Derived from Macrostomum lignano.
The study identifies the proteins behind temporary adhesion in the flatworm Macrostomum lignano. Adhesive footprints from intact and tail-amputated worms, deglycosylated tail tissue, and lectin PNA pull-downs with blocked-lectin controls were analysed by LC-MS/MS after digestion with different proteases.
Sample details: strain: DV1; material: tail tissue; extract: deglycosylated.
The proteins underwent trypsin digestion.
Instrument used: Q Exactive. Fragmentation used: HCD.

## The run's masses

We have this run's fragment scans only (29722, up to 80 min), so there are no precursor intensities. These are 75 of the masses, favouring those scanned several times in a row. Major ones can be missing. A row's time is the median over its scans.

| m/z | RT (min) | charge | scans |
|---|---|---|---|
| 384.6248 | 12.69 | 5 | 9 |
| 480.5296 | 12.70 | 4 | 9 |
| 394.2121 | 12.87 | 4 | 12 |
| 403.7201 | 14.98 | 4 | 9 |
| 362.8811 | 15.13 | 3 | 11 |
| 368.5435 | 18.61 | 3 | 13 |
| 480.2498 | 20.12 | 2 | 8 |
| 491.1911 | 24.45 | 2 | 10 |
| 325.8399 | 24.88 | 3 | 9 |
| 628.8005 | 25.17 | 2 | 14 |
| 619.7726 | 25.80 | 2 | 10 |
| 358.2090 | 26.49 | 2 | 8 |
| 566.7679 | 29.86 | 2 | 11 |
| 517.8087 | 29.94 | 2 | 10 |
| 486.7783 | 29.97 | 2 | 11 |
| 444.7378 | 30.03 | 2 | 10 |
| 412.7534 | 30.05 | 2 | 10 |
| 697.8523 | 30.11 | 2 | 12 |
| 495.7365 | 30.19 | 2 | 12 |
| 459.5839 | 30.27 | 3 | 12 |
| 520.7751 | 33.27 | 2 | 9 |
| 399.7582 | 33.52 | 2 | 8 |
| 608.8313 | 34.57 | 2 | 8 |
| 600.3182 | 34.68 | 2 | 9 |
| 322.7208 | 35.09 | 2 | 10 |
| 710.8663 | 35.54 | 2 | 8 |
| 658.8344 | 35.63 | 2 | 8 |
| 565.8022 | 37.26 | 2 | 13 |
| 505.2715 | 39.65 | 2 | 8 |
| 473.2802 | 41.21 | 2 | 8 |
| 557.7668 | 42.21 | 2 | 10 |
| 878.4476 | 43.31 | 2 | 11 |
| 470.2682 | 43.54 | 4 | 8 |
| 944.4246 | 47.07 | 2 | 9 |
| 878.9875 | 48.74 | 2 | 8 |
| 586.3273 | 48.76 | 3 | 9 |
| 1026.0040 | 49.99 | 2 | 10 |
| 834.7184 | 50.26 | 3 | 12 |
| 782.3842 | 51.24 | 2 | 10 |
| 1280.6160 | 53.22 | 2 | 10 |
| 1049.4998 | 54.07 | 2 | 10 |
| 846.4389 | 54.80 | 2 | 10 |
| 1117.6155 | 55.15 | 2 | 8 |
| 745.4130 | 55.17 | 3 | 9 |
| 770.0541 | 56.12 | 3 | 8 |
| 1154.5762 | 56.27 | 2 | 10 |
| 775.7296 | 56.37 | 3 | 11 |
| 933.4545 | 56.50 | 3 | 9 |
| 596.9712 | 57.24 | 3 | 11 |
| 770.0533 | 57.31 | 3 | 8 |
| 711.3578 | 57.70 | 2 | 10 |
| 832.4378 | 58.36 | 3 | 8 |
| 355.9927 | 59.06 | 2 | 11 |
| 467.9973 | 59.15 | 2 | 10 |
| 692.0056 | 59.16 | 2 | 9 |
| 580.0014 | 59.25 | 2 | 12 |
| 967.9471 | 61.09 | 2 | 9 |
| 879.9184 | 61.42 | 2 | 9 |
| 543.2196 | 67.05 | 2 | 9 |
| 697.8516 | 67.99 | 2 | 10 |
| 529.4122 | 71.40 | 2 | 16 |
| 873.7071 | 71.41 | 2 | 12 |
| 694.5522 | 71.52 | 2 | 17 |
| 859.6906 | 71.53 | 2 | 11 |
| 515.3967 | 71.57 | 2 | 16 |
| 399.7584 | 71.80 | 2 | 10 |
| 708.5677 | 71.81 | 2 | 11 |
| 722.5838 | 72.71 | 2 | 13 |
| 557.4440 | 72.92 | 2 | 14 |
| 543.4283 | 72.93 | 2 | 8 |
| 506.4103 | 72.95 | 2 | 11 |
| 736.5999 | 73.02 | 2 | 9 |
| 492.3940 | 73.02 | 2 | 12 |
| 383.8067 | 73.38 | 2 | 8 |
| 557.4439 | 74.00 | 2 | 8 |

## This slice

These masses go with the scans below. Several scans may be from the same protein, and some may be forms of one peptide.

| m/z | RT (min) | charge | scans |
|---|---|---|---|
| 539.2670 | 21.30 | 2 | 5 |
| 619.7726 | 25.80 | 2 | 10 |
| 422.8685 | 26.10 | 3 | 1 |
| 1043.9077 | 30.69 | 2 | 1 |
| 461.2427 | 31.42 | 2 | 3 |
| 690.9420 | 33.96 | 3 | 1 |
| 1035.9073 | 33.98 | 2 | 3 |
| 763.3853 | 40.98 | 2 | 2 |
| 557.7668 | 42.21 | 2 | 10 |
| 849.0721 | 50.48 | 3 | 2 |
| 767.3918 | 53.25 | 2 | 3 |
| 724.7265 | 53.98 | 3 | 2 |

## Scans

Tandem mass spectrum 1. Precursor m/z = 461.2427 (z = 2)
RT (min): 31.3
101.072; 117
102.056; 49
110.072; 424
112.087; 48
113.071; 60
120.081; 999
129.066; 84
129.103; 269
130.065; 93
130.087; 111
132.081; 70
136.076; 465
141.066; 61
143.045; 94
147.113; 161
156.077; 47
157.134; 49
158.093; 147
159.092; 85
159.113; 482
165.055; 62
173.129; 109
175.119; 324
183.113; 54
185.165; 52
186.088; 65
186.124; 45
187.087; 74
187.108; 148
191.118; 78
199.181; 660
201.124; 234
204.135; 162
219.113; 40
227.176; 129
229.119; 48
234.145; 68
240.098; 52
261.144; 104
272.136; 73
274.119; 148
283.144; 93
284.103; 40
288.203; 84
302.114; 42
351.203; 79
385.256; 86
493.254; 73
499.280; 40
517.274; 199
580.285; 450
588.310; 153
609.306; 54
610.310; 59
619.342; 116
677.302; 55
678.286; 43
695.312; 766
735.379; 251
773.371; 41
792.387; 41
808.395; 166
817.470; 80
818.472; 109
Fragment matches: immonium R-NH3 = 112.087 | immonium F = 120.081 | y1-NH3 = 158.093 | y1 = 175.119 | a2 = 199.181 | b2 = 227.176 | y2-NH3 = 272.136 | y4 = 493.254 | y5 = 580.285 | y6-H2O = 677.302 | y6-NH3 = 678.286 | y6 = 695.312 | y7 = 808.395
Candidate: LLDSGFNR [almost certain, 99%]
Source protein: Cytosol aminopeptidase domain-containing protein (BOX15_Mlig030577g2, A0A267E831)

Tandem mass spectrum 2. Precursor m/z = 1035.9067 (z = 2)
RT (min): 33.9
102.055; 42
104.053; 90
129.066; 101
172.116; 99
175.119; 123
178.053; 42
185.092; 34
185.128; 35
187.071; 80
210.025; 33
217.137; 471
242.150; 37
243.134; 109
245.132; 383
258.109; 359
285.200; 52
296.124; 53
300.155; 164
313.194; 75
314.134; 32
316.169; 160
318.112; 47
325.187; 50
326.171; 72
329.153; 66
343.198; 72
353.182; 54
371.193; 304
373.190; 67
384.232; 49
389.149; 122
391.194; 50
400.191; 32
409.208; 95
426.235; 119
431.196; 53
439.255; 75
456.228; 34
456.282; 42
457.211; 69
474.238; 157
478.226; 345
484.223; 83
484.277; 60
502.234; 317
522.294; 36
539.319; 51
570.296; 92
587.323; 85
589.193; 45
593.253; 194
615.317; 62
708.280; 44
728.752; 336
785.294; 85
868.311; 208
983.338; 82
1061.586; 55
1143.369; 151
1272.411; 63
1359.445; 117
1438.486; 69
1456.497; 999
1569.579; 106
Fragment matches: immonium E = 102.055 | immonium M = 104.053 | internal-AG = 129.066 | y1 = 175.119 | internal-PS = 185.092 | internal-LA = 185.128 | internal-GE = 187.071 | a2 = 217.137 | internal-LAG = 242.150 | internal-EL = 243.134 | b2 = 245.132 | internal-AGE = 258.109 | internal-PSE-H2O = 296.124 | internal-GEL = 300.155 | internal-PSE = 314.134 | b3 = 316.169 | internal-LAGE = 371.193 | b4 = 373.190 | y3 = 391.194 | a5 = 474.238 | y4 = 478.226 | b5-H2O = 484.223 | b5 = 502.234 | a6 = 587.323 | internal-PSEC(+57.02)D = 589.193 | y5 = 593.253 | b6 = 615.317 | y6 = 708.280 | y12(2+) = 728.752 | y13(2+) = 785.294 | y7 = 868.311 | y8 = 983.338 | y9 = 1143.369 | y10 = 1272.411 | y11 = 1359.445 | y12-H2O = 1438.486 | y12 = 1456.497 | y13 = 1569.579
Candidate: MLAGELPSEC(+57.02)DC(+57.02)DDSSER [almost certain, 99%]
Source protein: Uncharacterized protein (BOX15_Mlig031165g1, A0A267DNS2)

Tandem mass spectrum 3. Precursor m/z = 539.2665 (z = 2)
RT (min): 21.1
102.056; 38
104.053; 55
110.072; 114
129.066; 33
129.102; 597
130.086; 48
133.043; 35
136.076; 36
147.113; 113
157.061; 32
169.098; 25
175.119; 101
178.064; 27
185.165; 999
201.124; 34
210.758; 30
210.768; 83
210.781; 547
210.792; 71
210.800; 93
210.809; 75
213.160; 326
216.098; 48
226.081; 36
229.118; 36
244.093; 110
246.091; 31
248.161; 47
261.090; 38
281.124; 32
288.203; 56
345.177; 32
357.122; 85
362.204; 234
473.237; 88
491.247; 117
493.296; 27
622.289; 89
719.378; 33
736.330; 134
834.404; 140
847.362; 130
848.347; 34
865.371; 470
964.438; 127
Fragment matches: immonium E = 102.056 | immonium M = 104.053 | y1-H2O = 129.102 | y1-NH3 = 130.086 | y1 = 147.113 | a2 = 185.165 | internal-VE-CO = 201.124 | b2 = 213.160 | internal-NT = 216.098 | internal-EN-H2O = 226.081 | internal-VE = 229.118 | internal-EN = 244.093 | internal-NM = 246.091 | y2 = 248.161 | internal-ME = 261.090 | y3-NH3 = 345.177 | y3 = 362.204 | y4-H2O = 473.237 | y4 = 491.247 | y5 = 622.289 | y6 = 736.330 | y7-H2O = 847.362 | y7-NH3 = 848.347 | y7 = 865.371 | y8 = 964.438
Candidate: IVENMENTK [almost certain, 99%]
Source protein: Uncharacterized protein (BOX15_Mlig031165g1, A0A267DNS2)

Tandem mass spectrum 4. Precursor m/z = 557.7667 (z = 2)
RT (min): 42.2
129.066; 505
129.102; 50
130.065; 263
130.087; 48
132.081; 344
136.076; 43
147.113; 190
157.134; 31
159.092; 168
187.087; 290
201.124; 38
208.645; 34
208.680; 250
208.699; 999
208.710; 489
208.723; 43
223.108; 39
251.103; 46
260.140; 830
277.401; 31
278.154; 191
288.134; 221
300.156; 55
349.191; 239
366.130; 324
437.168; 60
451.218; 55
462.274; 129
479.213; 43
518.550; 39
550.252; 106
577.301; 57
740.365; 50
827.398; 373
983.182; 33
Fragment matches: no ion series assigned
Candidate: no peptide assigned

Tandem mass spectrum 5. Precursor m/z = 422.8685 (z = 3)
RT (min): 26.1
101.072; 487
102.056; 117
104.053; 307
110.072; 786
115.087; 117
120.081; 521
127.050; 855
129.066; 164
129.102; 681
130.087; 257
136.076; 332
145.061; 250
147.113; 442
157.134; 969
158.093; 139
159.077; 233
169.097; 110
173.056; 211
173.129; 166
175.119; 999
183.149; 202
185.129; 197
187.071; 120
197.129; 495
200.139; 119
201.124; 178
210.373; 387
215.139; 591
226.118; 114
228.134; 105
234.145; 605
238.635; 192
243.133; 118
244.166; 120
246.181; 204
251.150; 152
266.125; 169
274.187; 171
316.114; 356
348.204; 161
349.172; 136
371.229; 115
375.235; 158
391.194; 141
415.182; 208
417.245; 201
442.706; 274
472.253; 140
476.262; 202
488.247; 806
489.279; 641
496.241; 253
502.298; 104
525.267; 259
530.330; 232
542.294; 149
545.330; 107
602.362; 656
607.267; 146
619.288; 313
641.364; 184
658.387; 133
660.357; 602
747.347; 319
Fragment matches: immonium Q = 101.072 | immonium M = 104.053 | immonium H = 110.072 | a2 = 145.061 | y1-NH3 = 158.093 | b2 = 173.056 | y1 = 175.119 | internal-PLH = 348.204 | y3 = 391.194 | y7(2+) = 442.706 | internal-PLHQ = 476.262 | y4 = 488.247 | y5 = 619.288 | y6 = 747.347
Candidate: GDPLHQMPTDR [almost certain, 99%]
Source protein: Cytosol aminopeptidase domain-containing protein (BOX15_Mlig030577g2, A0A267E831)

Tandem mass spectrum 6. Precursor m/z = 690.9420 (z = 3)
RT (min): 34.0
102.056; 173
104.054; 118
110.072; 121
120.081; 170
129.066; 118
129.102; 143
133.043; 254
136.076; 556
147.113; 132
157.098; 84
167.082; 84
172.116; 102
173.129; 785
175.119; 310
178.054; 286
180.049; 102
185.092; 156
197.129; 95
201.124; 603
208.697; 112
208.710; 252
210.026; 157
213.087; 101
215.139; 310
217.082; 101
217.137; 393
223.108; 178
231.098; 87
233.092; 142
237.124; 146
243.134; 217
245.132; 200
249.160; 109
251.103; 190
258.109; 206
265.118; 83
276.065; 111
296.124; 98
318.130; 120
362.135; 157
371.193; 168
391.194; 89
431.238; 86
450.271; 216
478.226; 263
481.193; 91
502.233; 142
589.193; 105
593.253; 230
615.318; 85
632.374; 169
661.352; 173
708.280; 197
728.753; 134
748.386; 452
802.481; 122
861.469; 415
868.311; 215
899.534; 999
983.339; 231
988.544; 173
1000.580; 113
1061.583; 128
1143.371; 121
The same neutral mass as scan 2, in a different charge state and at about the same time. Shared peaks include that scan's y3, y4, y5, y6, y7, y8, y9 and y12(2+).
Fragment matches: immonium E = 102.056 | immonium M = 104.054 | immonium C(cam) = 133.043 | y1 = 175.119 | a2 = 217.137 | b2 = 245.132 | internal-AGE = 258.109 | internal-LAGE = 371.193 | y3 = 391.194 | y4 = 478.226 | b5 = 502.233 | internal-PSEC(+57.02)D = 589.193 | y5 = 593.253 | b6 = 615.318 | y6 = 708.280 | y12(2+) = 728.753 | y7 = 868.311 | y8 = 983.339 | y9 = 1143.371
Candidate: MLAGELPSEC(+57.02)DC(+57.02)DDSSER [almost certain, 99%]
Source protein: Uncharacterized protein (BOX15_Mlig031165g1, A0A267DNS2)

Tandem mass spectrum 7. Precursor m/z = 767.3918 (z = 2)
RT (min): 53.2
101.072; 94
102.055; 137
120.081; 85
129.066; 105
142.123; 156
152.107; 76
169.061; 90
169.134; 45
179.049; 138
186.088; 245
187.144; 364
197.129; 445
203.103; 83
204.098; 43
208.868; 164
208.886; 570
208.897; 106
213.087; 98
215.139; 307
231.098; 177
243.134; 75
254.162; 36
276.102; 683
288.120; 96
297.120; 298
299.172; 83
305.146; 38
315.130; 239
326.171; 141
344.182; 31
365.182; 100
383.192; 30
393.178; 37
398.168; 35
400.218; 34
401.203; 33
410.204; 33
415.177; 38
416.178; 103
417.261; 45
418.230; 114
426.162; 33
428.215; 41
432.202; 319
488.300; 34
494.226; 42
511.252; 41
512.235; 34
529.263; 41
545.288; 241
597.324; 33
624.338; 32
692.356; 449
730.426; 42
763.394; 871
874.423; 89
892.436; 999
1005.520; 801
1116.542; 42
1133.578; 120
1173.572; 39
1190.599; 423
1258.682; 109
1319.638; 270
Fragment matches: immonium Q = 101.072 | immonium E = 102.055 | immonium F = 120.081 | y1 = 179.049 | internal-GQ = 186.088 | a2 = 187.144 | b2-H2O = 197.129 | internal-TE-CO = 203.103 | internal-TE-H2O = 213.087 | b2 = 215.139 | internal-TE = 231.098 | internal-LE = 243.134 | internal-RP = 254.162 | y2 = 276.102 | internal-TEG = 288.120 | internal-EGQ-H2O = 297.120 | internal-GQL = 299.172 | internal-EGQ = 315.130 | b3-H2O = 326.171 | b3 = 344.182 | b4-H2O = 383.192 | b4 = 401.203 | y3-NH3 = 415.177 | internal-TEGQ = 416.178 | internal-FLR = 417.261 | internal-EGQL = 428.215 | y3 = 432.202 | internal-AFLR = 488.300 | b5-H2O = 511.252 | b5-NH3 = 512.235 | b5 = 529.263 | y4 = 545.288 | b6-H2O = 624.338 | y5 = 692.356 | y6 = 763.394 | y7-H2O = 874.423 | y7 = 892.436 | y8 = 1005.520 | y9-NH3 = 1116.542 | y9 = 1133.578 | y10-NH3 = 1173.572 | y10 = 1190.599 | b11 = 1258.682 | y11 = 1319.638
Candidate: LTEGQLEAFLRPC(+57.02) [almost certain, 99%]
Source protein: Uncharacterized protein (BOX15_Mlig031165g1, A0A267DNS2)

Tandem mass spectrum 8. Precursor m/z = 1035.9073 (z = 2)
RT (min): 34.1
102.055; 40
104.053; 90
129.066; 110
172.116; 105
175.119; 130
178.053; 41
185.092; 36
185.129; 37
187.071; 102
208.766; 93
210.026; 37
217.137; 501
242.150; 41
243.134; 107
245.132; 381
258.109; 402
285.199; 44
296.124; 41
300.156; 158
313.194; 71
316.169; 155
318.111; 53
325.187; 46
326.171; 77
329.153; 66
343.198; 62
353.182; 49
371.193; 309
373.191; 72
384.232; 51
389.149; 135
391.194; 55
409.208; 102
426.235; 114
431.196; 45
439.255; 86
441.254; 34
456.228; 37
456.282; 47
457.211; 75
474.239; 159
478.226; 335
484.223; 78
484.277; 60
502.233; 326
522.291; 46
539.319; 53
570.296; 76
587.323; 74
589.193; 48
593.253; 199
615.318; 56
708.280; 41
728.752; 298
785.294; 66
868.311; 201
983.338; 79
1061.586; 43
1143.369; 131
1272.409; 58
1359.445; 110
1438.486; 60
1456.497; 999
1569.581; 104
Same precursor as scan 2 and at about the same time. Shared peaks include that scan's y8, y9, y10, y11, y12, y12(2+), y13 and y13(2+).
Fragment matches: immonium E = 102.055 | immonium M = 104.053 | internal-AG = 129.066 | y1 = 175.119 | internal-PS = 185.092 | internal-LA = 185.129 | internal-GE = 187.071 | a2 = 217.137 | internal-LAG = 242.150 | internal-EL = 243.134 | b2 = 245.132 | internal-AGE = 258.109 | internal-GEL = 300.156 | b3 = 316.169 | internal-LAGE = 371.193 | b4 = 373.191 | y3 = 391.194 | a5 = 474.239 | y4 = 478.226 | b5-H2O = 484.223 | b5 = 502.233 | a6 = 587.323 | internal-PSEC(+57.02)D = 589.193 | y5 = 593.253 | b6 = 615.318 | y6 = 708.280 | y12(2+) = 728.752 | y13(2+) = 785.294 | y7 = 868.311 | y8 = 983.338 | y9 = 1143.369 | y10 = 1272.409 | y11 = 1359.445 | y12-H2O = 1438.486 | y12 = 1456.497 | y13 = 1569.581
Candidate: MLAGELPSEC(+57.02)DC(+57.02)DDSSER [almost certain, 99%]
Source protein: Uncharacterized protein (BOX15_Mlig031165g1, A0A267DNS2)

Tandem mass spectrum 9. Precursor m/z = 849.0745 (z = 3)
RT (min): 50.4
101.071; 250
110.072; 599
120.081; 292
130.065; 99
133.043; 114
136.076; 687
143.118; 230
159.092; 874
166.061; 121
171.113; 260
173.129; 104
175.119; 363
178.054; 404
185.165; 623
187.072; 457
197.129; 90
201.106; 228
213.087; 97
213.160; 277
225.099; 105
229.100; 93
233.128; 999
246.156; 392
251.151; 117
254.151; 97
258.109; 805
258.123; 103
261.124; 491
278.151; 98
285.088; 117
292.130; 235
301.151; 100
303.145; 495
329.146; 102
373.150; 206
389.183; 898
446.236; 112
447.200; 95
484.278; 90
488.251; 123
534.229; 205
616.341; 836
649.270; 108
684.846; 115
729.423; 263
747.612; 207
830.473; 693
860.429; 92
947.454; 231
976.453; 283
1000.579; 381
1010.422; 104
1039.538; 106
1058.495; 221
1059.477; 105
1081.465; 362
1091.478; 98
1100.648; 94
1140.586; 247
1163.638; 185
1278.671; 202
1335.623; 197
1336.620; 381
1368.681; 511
Fragment matches: immonium H = 110.072 | immonium Y = 136.076 | immonium W = 159.092 | y1 = 175.119 | y2 = 246.156 | b2 = 251.151 | internal-AWD = 373.150 | y4 = 446.236 | y6 = 616.341 | y7 = 729.423 | y8 = 830.473 | y10 = 1000.579 | b10 = 1010.422 | b11 = 1081.465 | y11 = 1163.638 | y12 = 1278.671
Candidate: IHGNSGNNSEAWDYGLTLGLAEAR [almost certain, 99%]
Source protein: Cytosol aminopeptidase domain-containing protein (BOX15_Mlig030577g2, A0A267E831)

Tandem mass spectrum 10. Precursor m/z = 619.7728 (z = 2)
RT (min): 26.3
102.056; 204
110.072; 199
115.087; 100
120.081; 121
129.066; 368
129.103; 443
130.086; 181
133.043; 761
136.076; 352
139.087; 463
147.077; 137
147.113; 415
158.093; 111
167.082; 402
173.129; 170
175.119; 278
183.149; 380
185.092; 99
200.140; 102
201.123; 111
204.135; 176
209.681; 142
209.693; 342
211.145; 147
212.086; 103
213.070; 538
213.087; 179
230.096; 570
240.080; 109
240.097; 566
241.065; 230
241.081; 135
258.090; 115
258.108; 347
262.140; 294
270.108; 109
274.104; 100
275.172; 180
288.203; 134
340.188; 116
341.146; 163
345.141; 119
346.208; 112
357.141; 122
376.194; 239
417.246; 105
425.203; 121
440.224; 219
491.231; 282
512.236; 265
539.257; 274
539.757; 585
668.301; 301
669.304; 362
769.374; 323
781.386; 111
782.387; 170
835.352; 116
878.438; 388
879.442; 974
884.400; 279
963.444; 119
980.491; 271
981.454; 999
Fragment matches: y1-H2O = 129.103 | y1-NH3 = 130.086 | a1 = 133.043 | immonium Y = 136.076 | y1 = 147.113 | a2 = 230.096 | b2-H2O = 240.080 | b2 = 258.090 | y2 = 262.140 | internal-PDG = 270.108 | internal-PDGS = 357.141 | y3 = 425.203 | y9(2+) = 491.231 | y4 = 512.236 | y10(2+) = 539.757 | y7 = 769.374 | y8 = 884.400 | y9-H2O = 963.444 | y9 = 981.454
Candidate: C(+57.02)PPDGSLSYDK [almost certain, 99%]
Source protein: Uncharacterized protein (BOX15_Mlig031165g1, A0A267DNS2)
Probably co-isolated: EQTPIEYSGGR [z=2] - y1 = 175.119 | b2 = 258.108 | y4 = 376.194 | y5 = 539.257 | y6 = 668.301 | y7 = 781.386 | y8 = 878.438

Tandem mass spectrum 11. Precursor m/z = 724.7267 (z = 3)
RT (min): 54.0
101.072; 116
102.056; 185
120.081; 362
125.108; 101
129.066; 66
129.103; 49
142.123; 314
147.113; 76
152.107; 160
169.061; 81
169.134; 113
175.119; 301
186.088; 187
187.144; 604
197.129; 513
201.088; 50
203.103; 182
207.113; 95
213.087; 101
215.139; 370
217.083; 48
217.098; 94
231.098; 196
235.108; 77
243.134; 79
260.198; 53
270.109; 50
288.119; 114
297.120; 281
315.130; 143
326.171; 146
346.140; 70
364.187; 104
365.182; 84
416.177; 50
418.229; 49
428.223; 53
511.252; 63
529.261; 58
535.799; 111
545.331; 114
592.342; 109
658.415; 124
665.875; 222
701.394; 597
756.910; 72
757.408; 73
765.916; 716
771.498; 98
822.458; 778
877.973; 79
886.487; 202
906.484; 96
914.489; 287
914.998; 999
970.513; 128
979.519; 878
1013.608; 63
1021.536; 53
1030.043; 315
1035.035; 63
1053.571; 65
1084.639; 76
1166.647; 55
Compared with scan 7, the neutral mass is about 638.39 Da heavier. Recurring here: that scan's b2 and b5. Shifted by that mass: scan 7's y2 to 914.489 (y8 here).
Fragment matches: immonium Q = 101.072 | immonium E = 102.056 | immonium F = 120.081 | y1 = 175.119 | internal-GQ = 186.088 | a2 = 187.144 | b2-H2O = 197.129 | internal-EA = 201.088 | internal-TE-CO = 203.103 | internal-TE-H2O = 213.087 | b2 = 215.139 | internal-TE = 231.098 | internal-LE = 243.134 | internal-TEG-H2O = 270.109 | internal-TEG = 288.119 | internal-EGQ-H2O = 297.120 | internal-EGQ = 315.130 | b3-H2O = 326.171 | internal-TEGQ = 416.177 | y4-NH3 = 428.223 | b5-H2O = 511.252 | b5 = 529.261 | y9(2+) = 535.799 | y10(2+) = 592.342 | y11(2+) = 665.875 | y12(2+) = 701.394 | y13-H2O(2+) = 756.910 | y13-NH3(2+) = 757.408 | y13(2+) = 765.916 | y14(2+) = 822.458 | y15-NH3(2+) = 877.973 | y15(2+) = 886.487 | y16-NH3(2+) = 906.484 | y8 = 914.489 | y16(2+) = 914.998 | y17-H2O(2+) = 970.513 | y17(2+) = 979.519 | y18-NH3(2+) = 1021.536 | y18(2+) = 1030.043 | y9-NH3 = 1053.571 | y10-NH3 = 1166.647
Candidate: LTEGQLEAFLRPC(+57.02)IVNGVR [almost certain, 99%]
Source protein: Uncharacterized protein (BOX15_Mlig031165g1, A0A267DNS2)
Probably co-isolated: FSEANQLLGDIIK [z=2] - y1 = 147.113 | b2 = 235.108 | y2 = 260.198 | y5 = 545.331 | y6 = 658.415 | y7 = 771.498 | y9 = 1013.608 | y10 = 1084.639

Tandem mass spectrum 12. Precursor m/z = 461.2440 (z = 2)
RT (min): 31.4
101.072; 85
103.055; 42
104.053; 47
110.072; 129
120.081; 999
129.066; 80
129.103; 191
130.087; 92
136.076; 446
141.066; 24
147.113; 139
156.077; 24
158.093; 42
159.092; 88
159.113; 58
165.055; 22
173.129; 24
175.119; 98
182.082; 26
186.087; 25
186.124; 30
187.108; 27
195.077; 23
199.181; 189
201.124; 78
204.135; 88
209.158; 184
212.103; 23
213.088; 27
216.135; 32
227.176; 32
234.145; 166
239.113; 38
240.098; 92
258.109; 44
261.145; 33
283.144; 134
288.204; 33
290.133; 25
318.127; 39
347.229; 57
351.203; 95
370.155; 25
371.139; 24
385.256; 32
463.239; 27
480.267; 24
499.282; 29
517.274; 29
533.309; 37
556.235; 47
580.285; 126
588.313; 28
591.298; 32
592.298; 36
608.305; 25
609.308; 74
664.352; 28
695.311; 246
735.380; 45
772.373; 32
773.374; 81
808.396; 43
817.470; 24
The same precursor as scan 1 and at about the same time. The peaks in common include that scan's b2, y1, y5, y6 and y7.
Fragment matches: immonium F = 120.081 | y1-NH3 = 158.093 | y1 = 175.119 | a2 = 199.181 | b2 = 227.176 | y5 = 580.285 | y6 = 695.311 | y7 = 808.396
Candidate: LLDSGFNR [highly likely, 95%]
Source protein: Cytosol aminopeptidase domain-containing protein (BOX15_Mlig030577g2, A0A267E831)

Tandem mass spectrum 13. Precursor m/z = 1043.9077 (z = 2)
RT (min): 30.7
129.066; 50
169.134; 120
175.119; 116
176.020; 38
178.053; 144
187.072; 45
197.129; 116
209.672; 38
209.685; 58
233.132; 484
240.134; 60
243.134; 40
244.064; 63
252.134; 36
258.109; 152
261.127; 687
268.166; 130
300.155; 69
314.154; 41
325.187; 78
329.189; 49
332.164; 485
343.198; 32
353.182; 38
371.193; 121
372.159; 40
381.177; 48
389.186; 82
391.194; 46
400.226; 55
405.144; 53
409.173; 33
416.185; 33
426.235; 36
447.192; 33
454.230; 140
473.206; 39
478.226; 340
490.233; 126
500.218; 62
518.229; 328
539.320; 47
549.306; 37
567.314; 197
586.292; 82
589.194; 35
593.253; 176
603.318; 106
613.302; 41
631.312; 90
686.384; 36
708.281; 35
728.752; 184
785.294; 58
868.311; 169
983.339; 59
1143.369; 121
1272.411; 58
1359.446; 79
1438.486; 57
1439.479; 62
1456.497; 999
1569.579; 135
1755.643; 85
Compared with scan 6, the neutral mass is about 16.00 Da heavier. Recurring here: that scan's y3, y4, y5, y6, y7, y8, y9 and y12(2+). Shifted by that mass: scan 6's b2 to 261.127, b5 to 518.229, b6 to 631.312.
Fragment matches: internal-AG = 129.066 | y1 = 175.119 | internal-GE = 187.072 | b2-CH4SO = 197.129 | a2 = 233.132 | internal-EL = 243.134 | internal-AGE = 258.109 | b2 = 261.127 | b3-CH4SO = 268.166 | internal-GEL = 300.155 | b3-H2O = 314.154 | b4-CH4SO = 325.187 | b3 = 332.164 | internal-LAGE = 371.193 | b4 = 389.186 | y3 = 391.194 | b5-CH4SO = 454.230 | y4 = 478.226 | a5 = 490.233 | b5-H2O = 500.218 | b5 = 518.229 | b6-CH4SO = 567.314 | internal-PSEC(+57.02)D = 589.194 | y5 = 593.253 | a6 = 603.318 | b6-H2O = 613.302 | b6 = 631.312 | y6 = 708.281 | y12(2+) = 728.752 | y13(2+) = 785.294 | y7 = 868.311 | y8 = 983.339 | y9 = 1143.369 | y10 = 1272.411 | y11 = 1359.446 | y12-H2O = 1438.486 | y12-NH3 = 1439.479 | y12 = 1456.497 | y13 = 1569.579 | y15 = 1755.643
Candidate: M(+15.99)LAGELPSEC(+57.02)DC(+57.02)DDSSER [almost certain, 99%]
Source protein: Uncharacterized protein (BOX15_Mlig031165g1, A0A267DNS2)

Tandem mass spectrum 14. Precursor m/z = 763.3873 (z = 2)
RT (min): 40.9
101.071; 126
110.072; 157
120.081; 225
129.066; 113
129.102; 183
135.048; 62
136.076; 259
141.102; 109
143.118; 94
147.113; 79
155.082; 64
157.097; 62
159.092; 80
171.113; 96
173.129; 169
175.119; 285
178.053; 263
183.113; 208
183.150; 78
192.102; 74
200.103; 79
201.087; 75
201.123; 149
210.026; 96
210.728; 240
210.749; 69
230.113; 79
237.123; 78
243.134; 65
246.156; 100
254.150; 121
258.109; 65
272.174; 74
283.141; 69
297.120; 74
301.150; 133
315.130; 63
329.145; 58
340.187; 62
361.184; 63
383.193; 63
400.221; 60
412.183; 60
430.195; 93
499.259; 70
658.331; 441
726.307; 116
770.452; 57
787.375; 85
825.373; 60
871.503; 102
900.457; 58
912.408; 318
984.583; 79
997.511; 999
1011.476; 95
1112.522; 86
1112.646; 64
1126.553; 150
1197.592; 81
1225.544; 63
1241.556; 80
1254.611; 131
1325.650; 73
Fragment matches: internal-AG-CO = 101.071 | internal-AG = 129.066 | immonium W = 159.092 | a2 = 173.129 | y1 = 175.119 | b2-H2O = 183.113 | internal-AGA = 200.103 | internal-AE = 201.087 | b2 = 201.123 | internal-TAG = 230.113 | internal-LE = 243.134 | y2 = 246.156 | b3-H2O = 254.150 | internal-GAE = 258.109 | internal-TAGA = 301.150 | internal-AGAE = 329.145 | internal-EPL = 340.187 | b5 = 400.221 | y8(2+) = 499.259 | y5 = 658.331 | y6 = 787.375 | y7 = 900.457 | y8 = 997.511 | y9 = 1126.553 | y10 = 1197.592 | y11 = 1254.611 | y12 = 1325.650
Candidate: VTAGAEPLEPWEAR [almost certain, 99%]
Source protein: Cytosol aminopeptidase domain-containing protein (BOX15_Mlig030577g2, A0A267E831)

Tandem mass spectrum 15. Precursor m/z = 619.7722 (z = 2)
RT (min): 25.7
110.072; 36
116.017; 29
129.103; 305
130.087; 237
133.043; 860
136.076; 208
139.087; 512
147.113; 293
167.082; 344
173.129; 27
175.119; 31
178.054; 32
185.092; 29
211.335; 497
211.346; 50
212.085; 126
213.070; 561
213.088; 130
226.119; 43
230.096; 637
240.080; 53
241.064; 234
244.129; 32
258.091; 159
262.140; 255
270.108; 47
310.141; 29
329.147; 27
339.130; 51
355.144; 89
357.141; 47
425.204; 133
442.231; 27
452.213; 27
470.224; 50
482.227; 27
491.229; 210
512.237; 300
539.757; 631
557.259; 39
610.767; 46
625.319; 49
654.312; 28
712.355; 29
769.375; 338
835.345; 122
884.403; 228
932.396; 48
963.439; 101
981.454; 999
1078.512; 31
The same precursor as scan 10. Shared peaks include scan 10's y2, y3, y4, y7, y8, y9, y9(2+) and y10(2+).
Fragment matches: y1-H2O = 129.103 | y1-NH3 = 130.087 | a1 = 133.043 | immonium Y = 136.076 | y1 = 147.113 | internal-PD-CO = 185.092 | internal-PD = 213.088 | a2 = 230.096 | b2-H2O = 240.080 | y2-H2O = 244.129 | b2 = 258.091 | y2 = 262.140 | internal-PDG = 270.108 | internal-PPD = 310.141 | b3 = 355.144 | internal-PDGS = 357.141 | y3 = 425.204 | internal-PDGSL = 470.224 | y9-H2O(2+) = 482.227 | y9(2+) = 491.229 | y4 = 512.237 | y10(2+) = 539.757 | internal-PDGSLS = 557.259 | prec-H2O(2+) = 610.767 | y5 = 625.319 | y6 = 712.355 | y7 = 769.375 | y8 = 884.403 | y9-H2O = 963.439 | y9 = 981.454 | y10 = 1078.512
Candidate: C(+57.02)PPDGSLSYDK [almost certain, 99%]
Source protein: Uncharacterized protein (BOX15_Mlig031165g1, A0A267DNS2)

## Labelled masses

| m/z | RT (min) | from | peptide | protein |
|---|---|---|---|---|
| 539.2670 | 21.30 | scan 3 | IVENMENTK | Uncharacterized protein (A0A267DNS2) |
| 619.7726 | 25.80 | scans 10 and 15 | C(+57.02)PPDGSLSYDK | Uncharacterized protein (A0A267DNS2) |
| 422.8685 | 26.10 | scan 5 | GDPLHQMPTDR | Cytosol aminopeptidase domain-containing protein (A0A267E831) |
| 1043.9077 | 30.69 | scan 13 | M(+15.99)LAGELPSEC(+57.02)DC(+57.02)DDSSER | Uncharacterized protein (A0A267DNS2) |
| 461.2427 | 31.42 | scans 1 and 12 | LLDSGFNR | Cytosol aminopeptidase domain-containing protein (A0A267E831) |
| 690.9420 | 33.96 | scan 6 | MLAGELPSEC(+57.02)DC(+57.02)DDSSER | Uncharacterized protein (A0A267DNS2) |
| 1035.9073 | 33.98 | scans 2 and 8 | MLAGELPSEC(+57.02)DC(+57.02)DDSSER | Uncharacterized protein (A0A267DNS2) |
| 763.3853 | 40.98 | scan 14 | VTAGAEPLEPWEAR | Cytosol aminopeptidase domain-containing protein (A0A267E831) |
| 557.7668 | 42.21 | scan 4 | unknown | - |
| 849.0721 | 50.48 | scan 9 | IHGNSGNNSEAWDYGLTLGLAEAR | Cytosol aminopeptidase domain-containing protein (A0A267E831) |
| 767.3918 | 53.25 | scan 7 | LTEGQLEAFLRPC(+57.02) | Uncharacterized protein (A0A267DNS2) |
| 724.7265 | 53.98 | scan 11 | LTEGQLEAFLRPC(+57.02)IVNGVR | Uncharacterized protein (A0A267DNS2) |

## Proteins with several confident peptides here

- Scans 1, 5, 9, 12 and 14: 4 peptides of Cytosol aminopeptidase domain-containing protein (BOX15_Mlig030577g2, A0A267E831). These scans cover residues 150-163, 243-266 and 501-519 of its 610 residues.
- Scans 2, 3, 6, 7, 8, 10, 11, 13 and 15: 5 peptides of Uncharacterized protein (BOX15_Mlig031165g1, A0A267DNS2). These scans cover residues 26-64 and 69-86 of its 120 residues.